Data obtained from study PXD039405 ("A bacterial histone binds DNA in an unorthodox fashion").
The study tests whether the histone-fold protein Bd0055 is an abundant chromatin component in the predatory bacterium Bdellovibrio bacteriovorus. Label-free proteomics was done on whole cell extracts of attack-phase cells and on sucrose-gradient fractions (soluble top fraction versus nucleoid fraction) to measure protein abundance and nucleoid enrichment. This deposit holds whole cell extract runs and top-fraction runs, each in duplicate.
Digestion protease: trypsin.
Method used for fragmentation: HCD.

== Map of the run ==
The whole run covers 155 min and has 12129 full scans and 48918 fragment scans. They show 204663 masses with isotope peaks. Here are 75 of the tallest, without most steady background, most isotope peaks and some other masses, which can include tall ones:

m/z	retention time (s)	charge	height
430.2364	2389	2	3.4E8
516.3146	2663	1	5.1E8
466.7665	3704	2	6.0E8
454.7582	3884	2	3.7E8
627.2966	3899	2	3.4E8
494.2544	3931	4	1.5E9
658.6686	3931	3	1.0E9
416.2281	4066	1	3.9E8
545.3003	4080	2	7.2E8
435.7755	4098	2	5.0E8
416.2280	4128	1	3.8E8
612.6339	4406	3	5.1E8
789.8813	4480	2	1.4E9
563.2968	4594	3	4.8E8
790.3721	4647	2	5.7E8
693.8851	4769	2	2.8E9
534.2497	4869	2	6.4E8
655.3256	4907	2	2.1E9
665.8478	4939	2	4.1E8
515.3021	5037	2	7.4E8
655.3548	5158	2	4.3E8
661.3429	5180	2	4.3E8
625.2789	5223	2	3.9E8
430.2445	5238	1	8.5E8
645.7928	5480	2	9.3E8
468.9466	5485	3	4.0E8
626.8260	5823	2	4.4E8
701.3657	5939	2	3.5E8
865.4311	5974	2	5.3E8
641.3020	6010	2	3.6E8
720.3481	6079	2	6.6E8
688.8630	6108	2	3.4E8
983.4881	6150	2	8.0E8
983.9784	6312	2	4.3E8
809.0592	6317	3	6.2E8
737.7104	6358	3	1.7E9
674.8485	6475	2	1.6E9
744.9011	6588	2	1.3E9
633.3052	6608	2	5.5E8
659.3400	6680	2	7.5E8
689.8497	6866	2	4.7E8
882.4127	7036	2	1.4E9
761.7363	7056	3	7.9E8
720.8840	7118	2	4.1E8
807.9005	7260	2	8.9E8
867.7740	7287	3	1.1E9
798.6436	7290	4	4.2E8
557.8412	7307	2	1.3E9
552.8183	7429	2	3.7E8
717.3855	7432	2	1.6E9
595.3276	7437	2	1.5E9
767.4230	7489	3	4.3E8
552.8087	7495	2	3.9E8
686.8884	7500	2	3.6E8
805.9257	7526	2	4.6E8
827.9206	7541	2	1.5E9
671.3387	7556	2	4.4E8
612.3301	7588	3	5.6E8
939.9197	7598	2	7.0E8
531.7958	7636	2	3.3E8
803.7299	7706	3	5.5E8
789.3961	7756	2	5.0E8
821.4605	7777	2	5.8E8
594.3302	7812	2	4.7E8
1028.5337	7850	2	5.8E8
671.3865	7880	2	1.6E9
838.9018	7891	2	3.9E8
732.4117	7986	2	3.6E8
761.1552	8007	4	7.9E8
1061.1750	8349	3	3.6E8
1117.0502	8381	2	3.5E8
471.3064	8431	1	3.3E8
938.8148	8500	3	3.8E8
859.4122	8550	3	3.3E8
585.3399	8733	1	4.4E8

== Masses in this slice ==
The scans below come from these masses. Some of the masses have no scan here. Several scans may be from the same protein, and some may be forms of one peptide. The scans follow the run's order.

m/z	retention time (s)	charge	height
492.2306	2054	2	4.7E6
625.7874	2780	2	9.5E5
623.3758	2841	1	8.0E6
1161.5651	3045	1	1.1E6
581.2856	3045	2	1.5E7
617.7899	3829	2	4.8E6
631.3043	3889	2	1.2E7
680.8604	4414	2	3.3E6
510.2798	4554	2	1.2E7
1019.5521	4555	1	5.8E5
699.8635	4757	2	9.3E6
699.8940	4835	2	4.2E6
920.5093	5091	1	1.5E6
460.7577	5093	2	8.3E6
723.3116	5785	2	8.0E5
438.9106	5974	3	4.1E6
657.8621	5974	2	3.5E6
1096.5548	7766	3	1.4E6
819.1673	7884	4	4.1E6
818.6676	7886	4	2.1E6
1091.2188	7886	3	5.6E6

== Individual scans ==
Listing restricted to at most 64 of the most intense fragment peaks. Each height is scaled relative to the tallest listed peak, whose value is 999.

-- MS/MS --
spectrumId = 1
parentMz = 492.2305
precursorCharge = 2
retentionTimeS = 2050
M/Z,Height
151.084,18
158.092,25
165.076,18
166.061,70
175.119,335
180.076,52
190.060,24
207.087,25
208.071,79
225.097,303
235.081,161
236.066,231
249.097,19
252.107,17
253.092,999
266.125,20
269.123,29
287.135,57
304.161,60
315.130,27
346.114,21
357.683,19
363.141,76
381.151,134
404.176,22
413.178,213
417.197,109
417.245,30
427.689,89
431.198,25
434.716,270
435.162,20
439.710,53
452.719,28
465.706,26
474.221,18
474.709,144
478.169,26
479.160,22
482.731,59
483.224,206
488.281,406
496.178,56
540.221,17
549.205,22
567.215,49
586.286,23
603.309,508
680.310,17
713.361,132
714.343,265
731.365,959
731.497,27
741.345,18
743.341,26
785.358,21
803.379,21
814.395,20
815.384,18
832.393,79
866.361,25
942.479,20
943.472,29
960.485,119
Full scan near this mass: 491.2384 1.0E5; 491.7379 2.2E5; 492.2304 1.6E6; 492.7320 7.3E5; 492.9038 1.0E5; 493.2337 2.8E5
Top candidate: DHQDALER
Confidence: 99%
Peaks accounted for:
* 253.092 = b2+
* 731.365 = y6+
* 603.309 = y5+
* 488.281 = y4+
* 175.119 = y1+
* 225.097 = a2+
* 434.716 = y7++
* 714.343 = y6-NH3+
* 483.224 = prec-H2O++
* 235.081 = b2-H2O+
* 381.151 = b3+
* 713.361 = y6-H2O+
* 363.141 = b3-H2O+
* 304.161 = y2+
* 287.135 = y2-NH3+
* 496.178 = b4+
* 567.215 = b5+
* 417.245 = y3+
* 315.130 = int. QDA
* 478.169 = b4-H2O+
* 158.092 = y1-NH3+
* 586.286 = y5-NH3+
* 549.205 = b5-H2O+
* 266.125 = int. HQ

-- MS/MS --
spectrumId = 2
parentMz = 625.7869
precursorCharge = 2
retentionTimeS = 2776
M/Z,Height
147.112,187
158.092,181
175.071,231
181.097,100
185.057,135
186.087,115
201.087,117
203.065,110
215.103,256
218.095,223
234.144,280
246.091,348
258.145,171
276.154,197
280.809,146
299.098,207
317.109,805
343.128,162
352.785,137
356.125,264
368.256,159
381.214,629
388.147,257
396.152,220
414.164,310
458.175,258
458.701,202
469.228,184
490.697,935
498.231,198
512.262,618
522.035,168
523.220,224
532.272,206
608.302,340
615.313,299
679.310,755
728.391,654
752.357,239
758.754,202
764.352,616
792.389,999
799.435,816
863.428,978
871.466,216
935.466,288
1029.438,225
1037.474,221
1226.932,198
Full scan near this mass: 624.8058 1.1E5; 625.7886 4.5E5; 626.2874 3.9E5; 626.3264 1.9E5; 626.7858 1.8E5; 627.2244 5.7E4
Top candidate: DSNAAIM(+15.99)NAAEK
Confidence: 99%
Peaks accounted for:
* 792.389 = y7+
* 863.428 = y8+
* 799.435 = y8-CH4SO+
* 317.109 = b3+
* 679.310 = y6+
* 728.391 = y7-CH4SO+
* 615.313 = y6-CH4SO+
* 388.147 = b4+
* 175.071 = a2+
* 299.098 = b3-H2O+
* 532.272 = y5+
* 276.154 = y2+
* 147.112 = y1+
* 258.145 = y2-H2O+
* 185.057 = b2-H2O+
* 203.065 = b2+

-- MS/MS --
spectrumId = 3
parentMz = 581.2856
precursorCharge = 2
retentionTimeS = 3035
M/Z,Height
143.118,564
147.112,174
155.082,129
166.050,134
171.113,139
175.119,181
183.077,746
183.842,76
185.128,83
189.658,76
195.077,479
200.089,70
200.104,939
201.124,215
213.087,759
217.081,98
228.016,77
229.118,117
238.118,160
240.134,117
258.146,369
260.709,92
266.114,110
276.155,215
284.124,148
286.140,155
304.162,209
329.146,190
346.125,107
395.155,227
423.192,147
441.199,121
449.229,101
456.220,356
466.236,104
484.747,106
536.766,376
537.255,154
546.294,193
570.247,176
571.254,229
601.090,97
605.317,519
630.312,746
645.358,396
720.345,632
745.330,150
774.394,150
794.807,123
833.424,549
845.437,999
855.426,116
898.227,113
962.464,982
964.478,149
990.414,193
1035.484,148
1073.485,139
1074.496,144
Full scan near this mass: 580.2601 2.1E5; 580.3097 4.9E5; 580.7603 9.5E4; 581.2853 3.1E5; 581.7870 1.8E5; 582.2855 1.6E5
Top candidate: AQEIDTEVEK
Confidence: 99%
Peaks accounted for:
* 962.464 = y8+
* 200.104 = b2+
* 183.077 = b2-NH3+
* 720.345 = y6+
* 833.424 = y7+
* 605.317 = y5+
* 536.766 = y9-H2O++
* 258.146 = y2-H2O+
* 276.155 = y2+
* 329.146 = b3+
* 147.112 = y1+
* 537.255 = y9-NH3++
* 1074.496 = y9-NH3+ isotope
* 1073.485 = y9-NH3+
* 346.125 = int. DTE

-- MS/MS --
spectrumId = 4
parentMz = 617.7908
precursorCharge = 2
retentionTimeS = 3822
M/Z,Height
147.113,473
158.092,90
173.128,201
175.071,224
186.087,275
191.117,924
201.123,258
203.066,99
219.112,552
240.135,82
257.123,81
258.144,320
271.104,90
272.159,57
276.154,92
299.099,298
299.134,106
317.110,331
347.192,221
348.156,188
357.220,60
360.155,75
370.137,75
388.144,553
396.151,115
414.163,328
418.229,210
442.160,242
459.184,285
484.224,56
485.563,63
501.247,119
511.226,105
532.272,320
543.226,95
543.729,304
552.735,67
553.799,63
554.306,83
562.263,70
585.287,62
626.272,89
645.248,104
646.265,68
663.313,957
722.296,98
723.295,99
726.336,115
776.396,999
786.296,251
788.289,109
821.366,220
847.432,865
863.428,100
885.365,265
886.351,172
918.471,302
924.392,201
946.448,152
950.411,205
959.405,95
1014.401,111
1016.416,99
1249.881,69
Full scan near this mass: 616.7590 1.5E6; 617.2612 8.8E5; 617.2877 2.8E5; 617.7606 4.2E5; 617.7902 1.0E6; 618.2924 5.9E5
Compared with scan 2, this peptide measures about 15.99 Da lighter. Shared peaks include that scan's b2+, b3+, b4+, y1+, y2+ and y5+. Moved by the same mass: scan 2's y6+ to 663.313, y7+ to 776.396, y8+ to 847.432.
Top candidate: DSNAAIMNAAEK
Confidence: 99%
Peaks accounted for:
* 776.396 = y7+
* 663.313 = y6+
* 847.432 = y8+
* 388.144 = b4+
* 147.113 = y1+
* 317.110 = b3+
* 258.144 = y2-H2O+
* 532.272 = y5+
* 918.471 = y9+
* 299.099 = b3-H2O+
* 459.184 = b5+
* 186.087 = int. NA
* 442.160 = b5-NH3+
* 175.071 = a2+
* 347.192 = y3+
* 418.229 = y4+
* 203.066 = b2+
* 276.154 = y2+
* 158.092 = int. NA-CO
* 257.123 = int. NAA
* 370.137 = b4-H2O+

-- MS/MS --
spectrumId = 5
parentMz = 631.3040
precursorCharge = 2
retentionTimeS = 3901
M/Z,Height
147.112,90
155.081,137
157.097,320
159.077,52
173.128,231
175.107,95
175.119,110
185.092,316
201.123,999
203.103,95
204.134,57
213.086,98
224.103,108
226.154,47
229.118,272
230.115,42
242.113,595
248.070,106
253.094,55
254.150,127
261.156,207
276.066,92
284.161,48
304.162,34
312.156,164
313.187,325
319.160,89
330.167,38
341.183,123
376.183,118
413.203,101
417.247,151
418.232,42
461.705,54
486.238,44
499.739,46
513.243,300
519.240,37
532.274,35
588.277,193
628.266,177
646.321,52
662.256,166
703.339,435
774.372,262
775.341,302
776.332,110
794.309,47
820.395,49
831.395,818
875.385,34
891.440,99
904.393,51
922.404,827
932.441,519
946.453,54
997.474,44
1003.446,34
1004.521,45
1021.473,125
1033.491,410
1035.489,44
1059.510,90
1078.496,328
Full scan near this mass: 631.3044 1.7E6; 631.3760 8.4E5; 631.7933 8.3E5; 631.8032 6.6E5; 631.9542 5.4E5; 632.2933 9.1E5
Top candidate: DITTGAGNDIER
Confidence: 99%
Peaks accounted for:
* 201.123 = a2+
* 831.395 = y8+
* 932.441 = y9+
* 703.339 = y6+
* 1033.491 = y10+
* 229.118 = b2+
* 774.372 = y7+
* 312.156 = b3-H2O+
* 417.247 = y3+
* 175.119 = y1+
* 413.203 = b4-H2O+
* 646.321 = y5+
* 230.115 = int. TGA
* 330.167 = b3+
* 532.274 = y4+
* 304.162 = y2+
Another precursor seems to contribute: SPGVFFDHDGGK, 2+, precursor 631.79. Ions: y1+ 147.112, b2+ 185.092, y2+ 204.134, b3+ 242.113, y3+ 261.156, b4+ 341.183, y4+ 376.183, y5+ 513.243, y6+ 628.266, y7+ 775.341, y8+ 922.404, y9+ 1021.473, y10+ 1078.496

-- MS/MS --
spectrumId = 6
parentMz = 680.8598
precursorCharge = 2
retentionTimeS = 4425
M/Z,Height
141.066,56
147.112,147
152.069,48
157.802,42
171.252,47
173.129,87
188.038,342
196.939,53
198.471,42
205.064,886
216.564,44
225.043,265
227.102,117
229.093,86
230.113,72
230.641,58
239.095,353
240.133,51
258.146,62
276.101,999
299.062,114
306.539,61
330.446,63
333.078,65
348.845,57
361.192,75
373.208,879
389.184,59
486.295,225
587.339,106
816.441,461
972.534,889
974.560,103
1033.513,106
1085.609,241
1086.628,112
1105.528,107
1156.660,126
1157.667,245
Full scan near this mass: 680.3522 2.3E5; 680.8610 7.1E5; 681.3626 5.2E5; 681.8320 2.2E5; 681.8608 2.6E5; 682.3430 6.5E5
Top candidate: GM(+15.99)ALGVTQTLPEK
Confidence: 99%
Peaks accounted for:
* 276.101 = b3+
* 972.534 = y9+
* 205.064 = b2+
* 373.208 = y3+
* 816.441 = y7+
* 1085.609 = y10+
* 486.295 = y4+
* 147.112 = y1+
* 1156.660 = y11+
* 227.102 = int. PE
* 587.339 = y5+
* 361.192 = a4+
* 230.113 = int. TQ
* 258.146 = y2-H2O+
* 389.184 = b4+
* 141.066 = b2-CH4SO+

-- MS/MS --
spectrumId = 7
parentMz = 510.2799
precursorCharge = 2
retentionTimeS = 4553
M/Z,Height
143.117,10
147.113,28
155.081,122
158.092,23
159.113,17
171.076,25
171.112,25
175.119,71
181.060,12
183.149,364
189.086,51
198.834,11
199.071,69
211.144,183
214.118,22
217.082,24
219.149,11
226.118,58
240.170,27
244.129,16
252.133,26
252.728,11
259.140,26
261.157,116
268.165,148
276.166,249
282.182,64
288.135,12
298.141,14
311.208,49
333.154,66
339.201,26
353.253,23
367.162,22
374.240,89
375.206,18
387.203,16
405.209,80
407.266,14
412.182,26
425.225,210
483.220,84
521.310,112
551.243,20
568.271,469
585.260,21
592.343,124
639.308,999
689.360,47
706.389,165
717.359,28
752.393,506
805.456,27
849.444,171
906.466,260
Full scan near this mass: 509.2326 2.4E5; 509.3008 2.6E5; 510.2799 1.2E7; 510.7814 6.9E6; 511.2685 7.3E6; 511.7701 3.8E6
Top candidate: LGPLAYETR
Confidence: 99%
Peaks accounted for:
* 639.308 = y5+
* 752.393 = y6+
* 568.271 = y4+
* 183.149 = int. PL-CO
* 906.466 = y8+
* 276.166 = y2+
* 425.225 = y7++
* 211.144 = int. PL
* 849.444 = y7+
* 268.165 = b3+
* 155.081 = int. GP
* 405.209 = y3+
* 175.119 = y1+
* 282.182 = int. PLA
* 240.170 = a3+
* 259.140 = y2-NH3+
* 339.201 = int. GPLA
* 171.112 = b2+
* 158.092 = y1-NH3+
* 551.243 = y4-NH3+
* 143.117 = a2+

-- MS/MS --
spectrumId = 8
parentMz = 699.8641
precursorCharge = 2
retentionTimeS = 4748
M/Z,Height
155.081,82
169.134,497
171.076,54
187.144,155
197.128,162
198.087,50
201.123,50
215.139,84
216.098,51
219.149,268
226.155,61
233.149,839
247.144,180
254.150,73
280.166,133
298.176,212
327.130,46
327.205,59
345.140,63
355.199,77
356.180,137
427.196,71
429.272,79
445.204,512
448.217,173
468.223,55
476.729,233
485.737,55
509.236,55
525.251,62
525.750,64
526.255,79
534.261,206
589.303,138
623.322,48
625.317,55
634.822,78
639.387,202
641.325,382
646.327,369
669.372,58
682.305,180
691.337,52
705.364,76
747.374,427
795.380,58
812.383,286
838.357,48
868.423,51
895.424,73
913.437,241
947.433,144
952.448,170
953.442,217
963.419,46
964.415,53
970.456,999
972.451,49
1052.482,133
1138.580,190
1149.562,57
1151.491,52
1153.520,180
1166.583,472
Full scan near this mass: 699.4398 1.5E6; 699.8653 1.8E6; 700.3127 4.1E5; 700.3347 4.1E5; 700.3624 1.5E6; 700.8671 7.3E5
Top candidate: KGSGDPVGNTGPVTI
Confidence: 99%
Peaks accounted for:
* 970.456 = b11+
* 233.149 = y2+
* 445.204 = b5+
* 169.134 = int. PV-CO
* 1166.583 = b13+
* 641.325 = b7+
* 812.383 = b9+
* 913.437 = b10+
* 476.729 = b11-H2O++
* 953.442 = b11-NH3+
* 298.176 = int. PVT
* 534.261 = b12++
* 1138.580 = a13+
* 448.217 = b10-H2O++
* 952.448 = b11-H2O+
* 197.128 = int. PV
* 280.166 = int. PVT-H2O
* 215.139 = y2-H2O+
* 155.081 = int. GP
* 429.272 = y4+
* 526.255 = b12-NH3++ isotope
* 355.199 = int. TGPV
* 895.424 = b10-H2O+
* 254.150 = int. PVG
* 427.196 = b5-H2O+
* 525.750 = b12-NH3++
* 525.251 = b12-H2O++
* 1149.562 = b13-NH3+
* 485.737 = b11++
* 625.317 = b14-H2O++
* 216.098 = int. NT
* 201.123 = int. VT
* 198.087 = int. NT-H2O
* 623.322 = b7-H2O+

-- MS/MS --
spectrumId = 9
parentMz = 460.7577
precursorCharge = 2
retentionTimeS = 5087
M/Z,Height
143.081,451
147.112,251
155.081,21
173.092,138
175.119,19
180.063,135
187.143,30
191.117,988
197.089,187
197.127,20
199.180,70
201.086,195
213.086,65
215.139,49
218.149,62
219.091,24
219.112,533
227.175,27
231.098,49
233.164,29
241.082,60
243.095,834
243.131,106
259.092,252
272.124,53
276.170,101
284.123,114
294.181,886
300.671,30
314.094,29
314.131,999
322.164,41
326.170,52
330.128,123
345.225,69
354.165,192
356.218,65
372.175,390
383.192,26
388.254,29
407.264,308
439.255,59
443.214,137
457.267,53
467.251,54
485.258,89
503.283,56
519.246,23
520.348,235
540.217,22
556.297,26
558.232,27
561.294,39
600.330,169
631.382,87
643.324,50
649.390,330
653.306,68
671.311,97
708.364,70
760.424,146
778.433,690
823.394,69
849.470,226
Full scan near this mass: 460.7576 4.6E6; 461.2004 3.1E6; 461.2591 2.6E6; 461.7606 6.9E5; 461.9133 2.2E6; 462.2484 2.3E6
Top candidate: AAEELIFK
Confidence: 99%
Peaks accounted for:
* 294.181 = y2+
* 778.433 = y6+
* 143.081 = b2+
* 372.175 = int. EEL
* 649.390 = y5+
* 407.264 = y3+
* 147.112 = y1+
* 520.348 = y4+
* 849.470 = y7+
* 354.165 = int. EEL-H2O
* 760.424 = y6-H2O+
* 443.214 = int. AEEL
* 330.128 = int. AEE
* 276.170 = y2-H2O+
* 485.258 = int. EELI
* 631.382 = y5-H2O+
* 356.218 = int. ELI
* 503.283 = int. ELIF
* 272.124 = b3+
Another precursor seems to contribute: VDFTDGIR, 2+, precursor 461.74. Ions: y1+ 175.119, y3+ 345.225, y5+ 561.294, y6+ 708.364, y7+ 823.394

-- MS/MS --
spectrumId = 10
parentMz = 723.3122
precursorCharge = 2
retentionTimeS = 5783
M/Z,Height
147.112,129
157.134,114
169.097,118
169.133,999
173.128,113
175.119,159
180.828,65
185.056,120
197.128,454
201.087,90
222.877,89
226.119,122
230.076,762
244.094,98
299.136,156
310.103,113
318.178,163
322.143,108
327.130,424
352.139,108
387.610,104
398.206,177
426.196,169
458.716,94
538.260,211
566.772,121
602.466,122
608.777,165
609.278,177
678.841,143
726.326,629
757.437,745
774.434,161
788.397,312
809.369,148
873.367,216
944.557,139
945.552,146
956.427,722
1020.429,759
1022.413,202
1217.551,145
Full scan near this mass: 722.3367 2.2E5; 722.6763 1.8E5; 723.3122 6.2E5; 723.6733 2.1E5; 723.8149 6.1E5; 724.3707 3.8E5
Top candidate: DNPVFM(+15.99)GMGYGNK
Confidence: 98%
Peaks accounted for:
* 230.076 = b2+
* 1020.429 = y9+
* 956.427 = y9-CH4SO+
* 726.326 = y7+
* 327.130 = b3+
* 873.367 = y8+
* 538.260 = y5+
* 609.278 = y11++ isotope
* 398.206 = a4+
* 426.196 = b4+
* 608.777 = y11++
* 318.178 = y3+
* 299.136 = a3+
* 147.112 = y1+
* 310.103 = b3-NH3+

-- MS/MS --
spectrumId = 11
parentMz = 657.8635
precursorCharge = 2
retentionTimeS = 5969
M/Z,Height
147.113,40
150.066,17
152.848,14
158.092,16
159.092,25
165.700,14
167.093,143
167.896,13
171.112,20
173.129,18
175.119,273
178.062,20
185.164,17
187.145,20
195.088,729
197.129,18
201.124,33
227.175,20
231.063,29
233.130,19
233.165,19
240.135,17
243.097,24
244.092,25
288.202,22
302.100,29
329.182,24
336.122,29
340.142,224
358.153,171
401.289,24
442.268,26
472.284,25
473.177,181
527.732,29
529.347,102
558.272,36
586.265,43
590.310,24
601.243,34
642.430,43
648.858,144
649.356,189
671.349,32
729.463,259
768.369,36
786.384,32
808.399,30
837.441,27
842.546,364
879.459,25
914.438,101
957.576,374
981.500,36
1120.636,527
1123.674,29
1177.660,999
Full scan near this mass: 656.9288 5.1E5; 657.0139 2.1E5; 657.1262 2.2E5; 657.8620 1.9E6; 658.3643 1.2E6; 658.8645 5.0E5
Top candidate: HGYDISIQILR
Confidence: 99%
Peaks accounted for:
* 1177.660 = y10+
* 195.088 = b2+
* 1120.636 = y9+
* 957.576 = y8+
* 842.546 = y7+
* 175.119 = y1+
* 729.463 = y6+
* 340.142 = b3-H2O+
* 649.356 = prec-NH3++
* 473.177 = b4+
* 358.153 = b3+
* 648.858 = prec-H2O++
* 167.093 = a2+
* 529.347 = y4+
* 914.438 = b8+
* 586.265 = b5+
* 642.430 = y5+
* 558.272 = a5+
* 768.369 = b7-H2O+
* 201.124 = int. IS
* 786.384 = b7+
* 336.122 = int. GYD
* 442.268 = int. ISIQ
* 401.289 = y3+
* 329.182 = int. SIQ
* 288.202 = y2+
* 227.175 = int. IL
* 173.129 = int. IS-CO
* 158.092 = y1-NH3+

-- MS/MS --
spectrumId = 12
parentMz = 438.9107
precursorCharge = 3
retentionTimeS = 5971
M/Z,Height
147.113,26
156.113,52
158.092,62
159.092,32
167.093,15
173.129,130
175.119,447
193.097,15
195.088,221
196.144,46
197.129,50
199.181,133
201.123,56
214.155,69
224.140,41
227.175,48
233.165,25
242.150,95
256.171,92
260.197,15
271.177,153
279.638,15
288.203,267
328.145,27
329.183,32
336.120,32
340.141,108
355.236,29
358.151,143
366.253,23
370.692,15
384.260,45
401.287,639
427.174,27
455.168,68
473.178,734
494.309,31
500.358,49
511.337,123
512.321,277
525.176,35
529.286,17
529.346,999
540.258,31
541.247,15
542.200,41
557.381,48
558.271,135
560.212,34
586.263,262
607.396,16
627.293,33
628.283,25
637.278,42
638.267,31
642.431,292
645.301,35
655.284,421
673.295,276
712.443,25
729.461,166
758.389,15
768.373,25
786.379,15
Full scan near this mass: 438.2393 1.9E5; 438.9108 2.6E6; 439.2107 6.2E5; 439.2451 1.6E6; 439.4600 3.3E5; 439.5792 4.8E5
Same neutral mass as scan 11, in a different charge state and at about the same time. The peaks in common include that scan's b5+, b7+, y1+, y2+, y3+, y4+, y5+ and y6+.
Top candidate: HGYDISIQILR
Confidence: 99%
Peaks accounted for:
* 529.346 = y4+
* 473.178 = b4+
* 401.287 = y3+
* 175.119 = y1+
* 655.284 = b6-H2O+
* 642.431 = y5+
* 512.321 = y4-NH3+
* 673.295 = b6+
* 288.203 = y2+
* 586.263 = b5+
* 195.088 = b2+
* 729.461 = y6+
* 271.177 = y2-NH3+
* 358.151 = b3+
* 558.271 = a5+
* 199.181 = int. IL-CO
* 173.129 = int. IS-CO
* 511.337 = y4-H2O+
* 340.141 = b3-H2O+
* 242.150 = int. IQ
* 214.155 = int. IQ-CO
* 455.168 = b4-H2O+
* 158.092 = y1-NH3+
* 201.123 = int. IS
* 227.175 = int. IL
* 384.260 = y3-NH3+
* 645.301 = a6+
* 329.183 = int. SIQ
* 336.120 = int. GYD
* 355.236 = int. IQI
* 328.145 = b6-H2O++
* 712.443 = y6-NH3+
* 768.373 = b7-H2O+
* 167.093 = a2+
* 758.389 = a7+
* 786.379 = b7+

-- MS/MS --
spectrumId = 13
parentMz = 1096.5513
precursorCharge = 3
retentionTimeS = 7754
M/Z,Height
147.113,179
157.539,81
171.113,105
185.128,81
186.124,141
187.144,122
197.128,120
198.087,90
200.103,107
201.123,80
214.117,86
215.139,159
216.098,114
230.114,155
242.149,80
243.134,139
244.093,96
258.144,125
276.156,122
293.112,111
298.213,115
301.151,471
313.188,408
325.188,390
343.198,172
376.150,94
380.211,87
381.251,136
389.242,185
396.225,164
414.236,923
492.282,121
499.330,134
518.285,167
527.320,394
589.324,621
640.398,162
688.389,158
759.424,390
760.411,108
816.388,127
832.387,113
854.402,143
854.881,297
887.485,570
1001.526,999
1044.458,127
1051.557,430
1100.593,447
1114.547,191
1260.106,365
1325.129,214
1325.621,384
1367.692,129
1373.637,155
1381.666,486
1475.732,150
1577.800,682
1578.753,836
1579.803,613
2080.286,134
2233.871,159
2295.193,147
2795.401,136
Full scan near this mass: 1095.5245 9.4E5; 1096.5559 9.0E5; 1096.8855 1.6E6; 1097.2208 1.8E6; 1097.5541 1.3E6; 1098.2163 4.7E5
Top candidate: LTQALLEYETIDGHEVDM(+15.99)LVNGAAVAEIEK
Confidence: 99%
Peaks accounted for:
* 1001.526 = y10+
* 414.236 = b4+
* 589.324 = y5+
* 887.485 = y9+
* 301.151 = int. TQA
* 1100.593 = y11+
* 313.188 = int. QAL
* 527.320 = b5+
* 325.188 = b3-H2O+
* 759.424 = y7+
* 1260.106 = y23++
* 389.242 = y3+
* 147.113 = y1+
* 343.198 = b3+
* 518.285 = y4+
* 396.225 = b4-H2O+
* 640.398 = b6+
* 215.139 = b2+
* 688.389 = y6+
* 230.114 = int. TQ
* 1475.732 = y14+
* 186.124 = int. VN-CO
* 243.134 = int. LE
* 258.144 = y2-H2O+
* 276.156 = y2+
* 187.144 = a2+
* 197.128 = b2-H2O+
* 298.213 = int. ALL
* 293.112 = int. EY
* 200.103 = int. QA
* 171.113 = int. AV
* 380.211 = y7++
* 214.117 = int. VN
* 185.128 = int. AL
* 242.149 = int. AAV

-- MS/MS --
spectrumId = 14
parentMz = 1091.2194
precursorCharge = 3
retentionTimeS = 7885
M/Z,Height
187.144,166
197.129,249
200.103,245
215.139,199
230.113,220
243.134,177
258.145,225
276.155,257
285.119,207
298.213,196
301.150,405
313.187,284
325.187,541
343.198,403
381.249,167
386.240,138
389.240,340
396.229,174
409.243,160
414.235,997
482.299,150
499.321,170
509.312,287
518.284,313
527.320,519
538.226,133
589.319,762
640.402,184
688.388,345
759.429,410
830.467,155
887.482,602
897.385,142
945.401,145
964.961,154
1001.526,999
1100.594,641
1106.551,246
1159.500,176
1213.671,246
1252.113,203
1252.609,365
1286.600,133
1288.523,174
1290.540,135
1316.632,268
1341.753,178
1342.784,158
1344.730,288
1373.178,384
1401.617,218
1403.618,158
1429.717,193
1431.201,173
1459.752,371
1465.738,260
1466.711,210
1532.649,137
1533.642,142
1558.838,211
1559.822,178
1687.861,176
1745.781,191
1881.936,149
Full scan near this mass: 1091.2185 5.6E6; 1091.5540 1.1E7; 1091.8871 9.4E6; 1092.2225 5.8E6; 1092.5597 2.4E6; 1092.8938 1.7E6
Compared with scan 13, the neutral mass is about 16.00 Da lighter. Recurring here: that scan's y3+, y4+, y5+, y6+, y7+, y9+, y10+ and y11+. Shifted by that mass, divided by the ion's charge: that scan's y14+ to 1459.752, y23++ to 1252.113.
Top candidate: LTQALLEYETIDGHEVDMLVNGAAVAEIEK
Confidence: 99%
Peaks accounted for:
* 1001.526 = y10+
* 414.235 = b4+
* 589.319 = y5+
* 1100.594 = y11+
* 887.482 = y9+
* 325.187 = b3-H2O+
* 527.320 = b5+
* 759.429 = y7+
* 301.150 = int. TQA
* 343.198 = b3+
* 1373.178 = y25++
* 1459.752 = y14+
* 1252.609 = y23++ isotope
* 688.388 = y6+
* 389.240 = y3+
* 518.284 = y4+
* 1344.730 = y13+
* 509.312 = b5-H2O+
* 313.187 = int. QAL
* 1316.632 = y24++
* 276.155 = y2+
* 197.129 = b2-H2O+
* 1213.671 = y12+
* 200.103 = int. QA
* 258.145 = y2-H2O+
* 230.113 = int. TQ
* 1558.838 = y15+
* 1252.113 = y23++
* 215.139 = b2+
* 298.213 = int. ALL
* 1429.717 = y26++
* 640.402 = b6+
* 243.134 = int. LE
* 1687.861 = y16+
* 396.229 = b4-H2O+
* 499.321 = a5+
* 187.144 = a2+
* 830.467 = y8+
* 1881.936 = y18+
* 386.240 = a4+

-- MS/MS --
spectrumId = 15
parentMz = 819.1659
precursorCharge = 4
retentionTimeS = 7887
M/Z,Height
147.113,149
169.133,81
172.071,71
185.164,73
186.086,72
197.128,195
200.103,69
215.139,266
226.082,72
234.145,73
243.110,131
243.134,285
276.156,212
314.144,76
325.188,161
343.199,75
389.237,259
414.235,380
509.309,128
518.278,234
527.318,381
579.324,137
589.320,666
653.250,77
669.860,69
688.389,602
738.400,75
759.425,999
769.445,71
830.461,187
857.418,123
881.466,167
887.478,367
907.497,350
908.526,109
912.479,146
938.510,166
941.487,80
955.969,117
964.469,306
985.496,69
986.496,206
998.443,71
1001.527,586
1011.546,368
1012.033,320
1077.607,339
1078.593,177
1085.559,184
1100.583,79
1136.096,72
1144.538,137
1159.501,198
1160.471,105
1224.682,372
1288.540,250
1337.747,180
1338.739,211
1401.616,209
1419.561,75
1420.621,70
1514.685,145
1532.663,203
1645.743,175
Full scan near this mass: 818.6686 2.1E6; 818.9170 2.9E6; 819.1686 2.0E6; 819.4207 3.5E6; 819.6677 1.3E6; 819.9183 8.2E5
Top candidate: LTQALLEYETIDGHEVDMLVNGAAVAEIEK at M+2
Confidence: 99%
Peaks accounted for:
* 759.425 = y7+
* 589.320 = y5+
* 688.389 = y6+
* 1001.527 = y10+
* 527.318 = b5+
* 414.235 = b4+
* 887.478 = y9+
* 964.469 = b17++
* 243.134 = int. LE
* 215.139 = b2+
* 389.237 = y3+
* 518.278 = y4+
* 276.156 = y2+
* 197.128 = b2-H2O+
* 830.461 = y8+
* 325.188 = b3-H2O+
* 147.113 = y1+
* 243.110 = int. NGA
* 509.309 = b5-H2O+
* 857.418 = b15++
* 1100.583 = y11+
* 314.144 = int. NGAA
* 343.199 = b3+
* 172.071 = int. NG
* 769.445 = b7+
* 200.103 = int. QA

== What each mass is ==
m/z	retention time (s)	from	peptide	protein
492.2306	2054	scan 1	DHQDALER	ftsH1
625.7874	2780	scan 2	DSNAAIM(+15.99)NAAEK	ftsH1
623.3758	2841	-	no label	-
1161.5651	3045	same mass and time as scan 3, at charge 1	AQEIDTEVEK	ftsH1
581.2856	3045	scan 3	AQEIDTEVEK	ftsH1
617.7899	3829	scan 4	DSNAAIMNAAEK	ftsH1
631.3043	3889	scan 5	DITTGAGNDIER	ftsH1
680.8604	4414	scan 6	GM(+15.99)ALGVTQTLPEK	ftsH1
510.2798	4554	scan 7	LGPLAYETR	ftsH1
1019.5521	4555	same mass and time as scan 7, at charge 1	LGPLAYETR	ftsH1
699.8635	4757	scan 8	KGSGDPVGNTGPVTI	ftsH1
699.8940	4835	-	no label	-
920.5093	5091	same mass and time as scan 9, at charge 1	AAEELIFK	ftsH1
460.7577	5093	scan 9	AAEELIFK	ftsH1
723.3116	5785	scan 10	DNPVFM(+15.99)GMGYGNK	ftsH1
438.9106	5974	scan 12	HGYDISIQILR	ftsH1
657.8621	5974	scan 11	HGYDISIQILR	ftsH1
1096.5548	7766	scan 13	LTQALLEYETIDGHEVDM(+15.99)LVNGAAVAEIEK	ftsH1
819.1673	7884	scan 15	LTQALLEYETIDGHEVDMLVNGAAVAEIEK at M+2	ftsH1
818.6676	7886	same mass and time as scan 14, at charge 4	LTQALLEYETIDGHEVDMLVNGAAVAEIEK	ftsH1
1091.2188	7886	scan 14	LTQALLEYETIDGHEVDMLVNGAAVAEIEK	ftsH1

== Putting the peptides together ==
- Scans 1, 2, 3, 4, 5, 6, 7, 8, 9, 10, 11, 12, 13, 14 and 15: 11 peptides of ATP-dependent zinc metalloprotease FtsH 1 (ftsH1, Q6MLS7). These scans cover residues 451-463, 485-504, 521-542, 551-560, 564-612 and 619-645 of its 645 residues.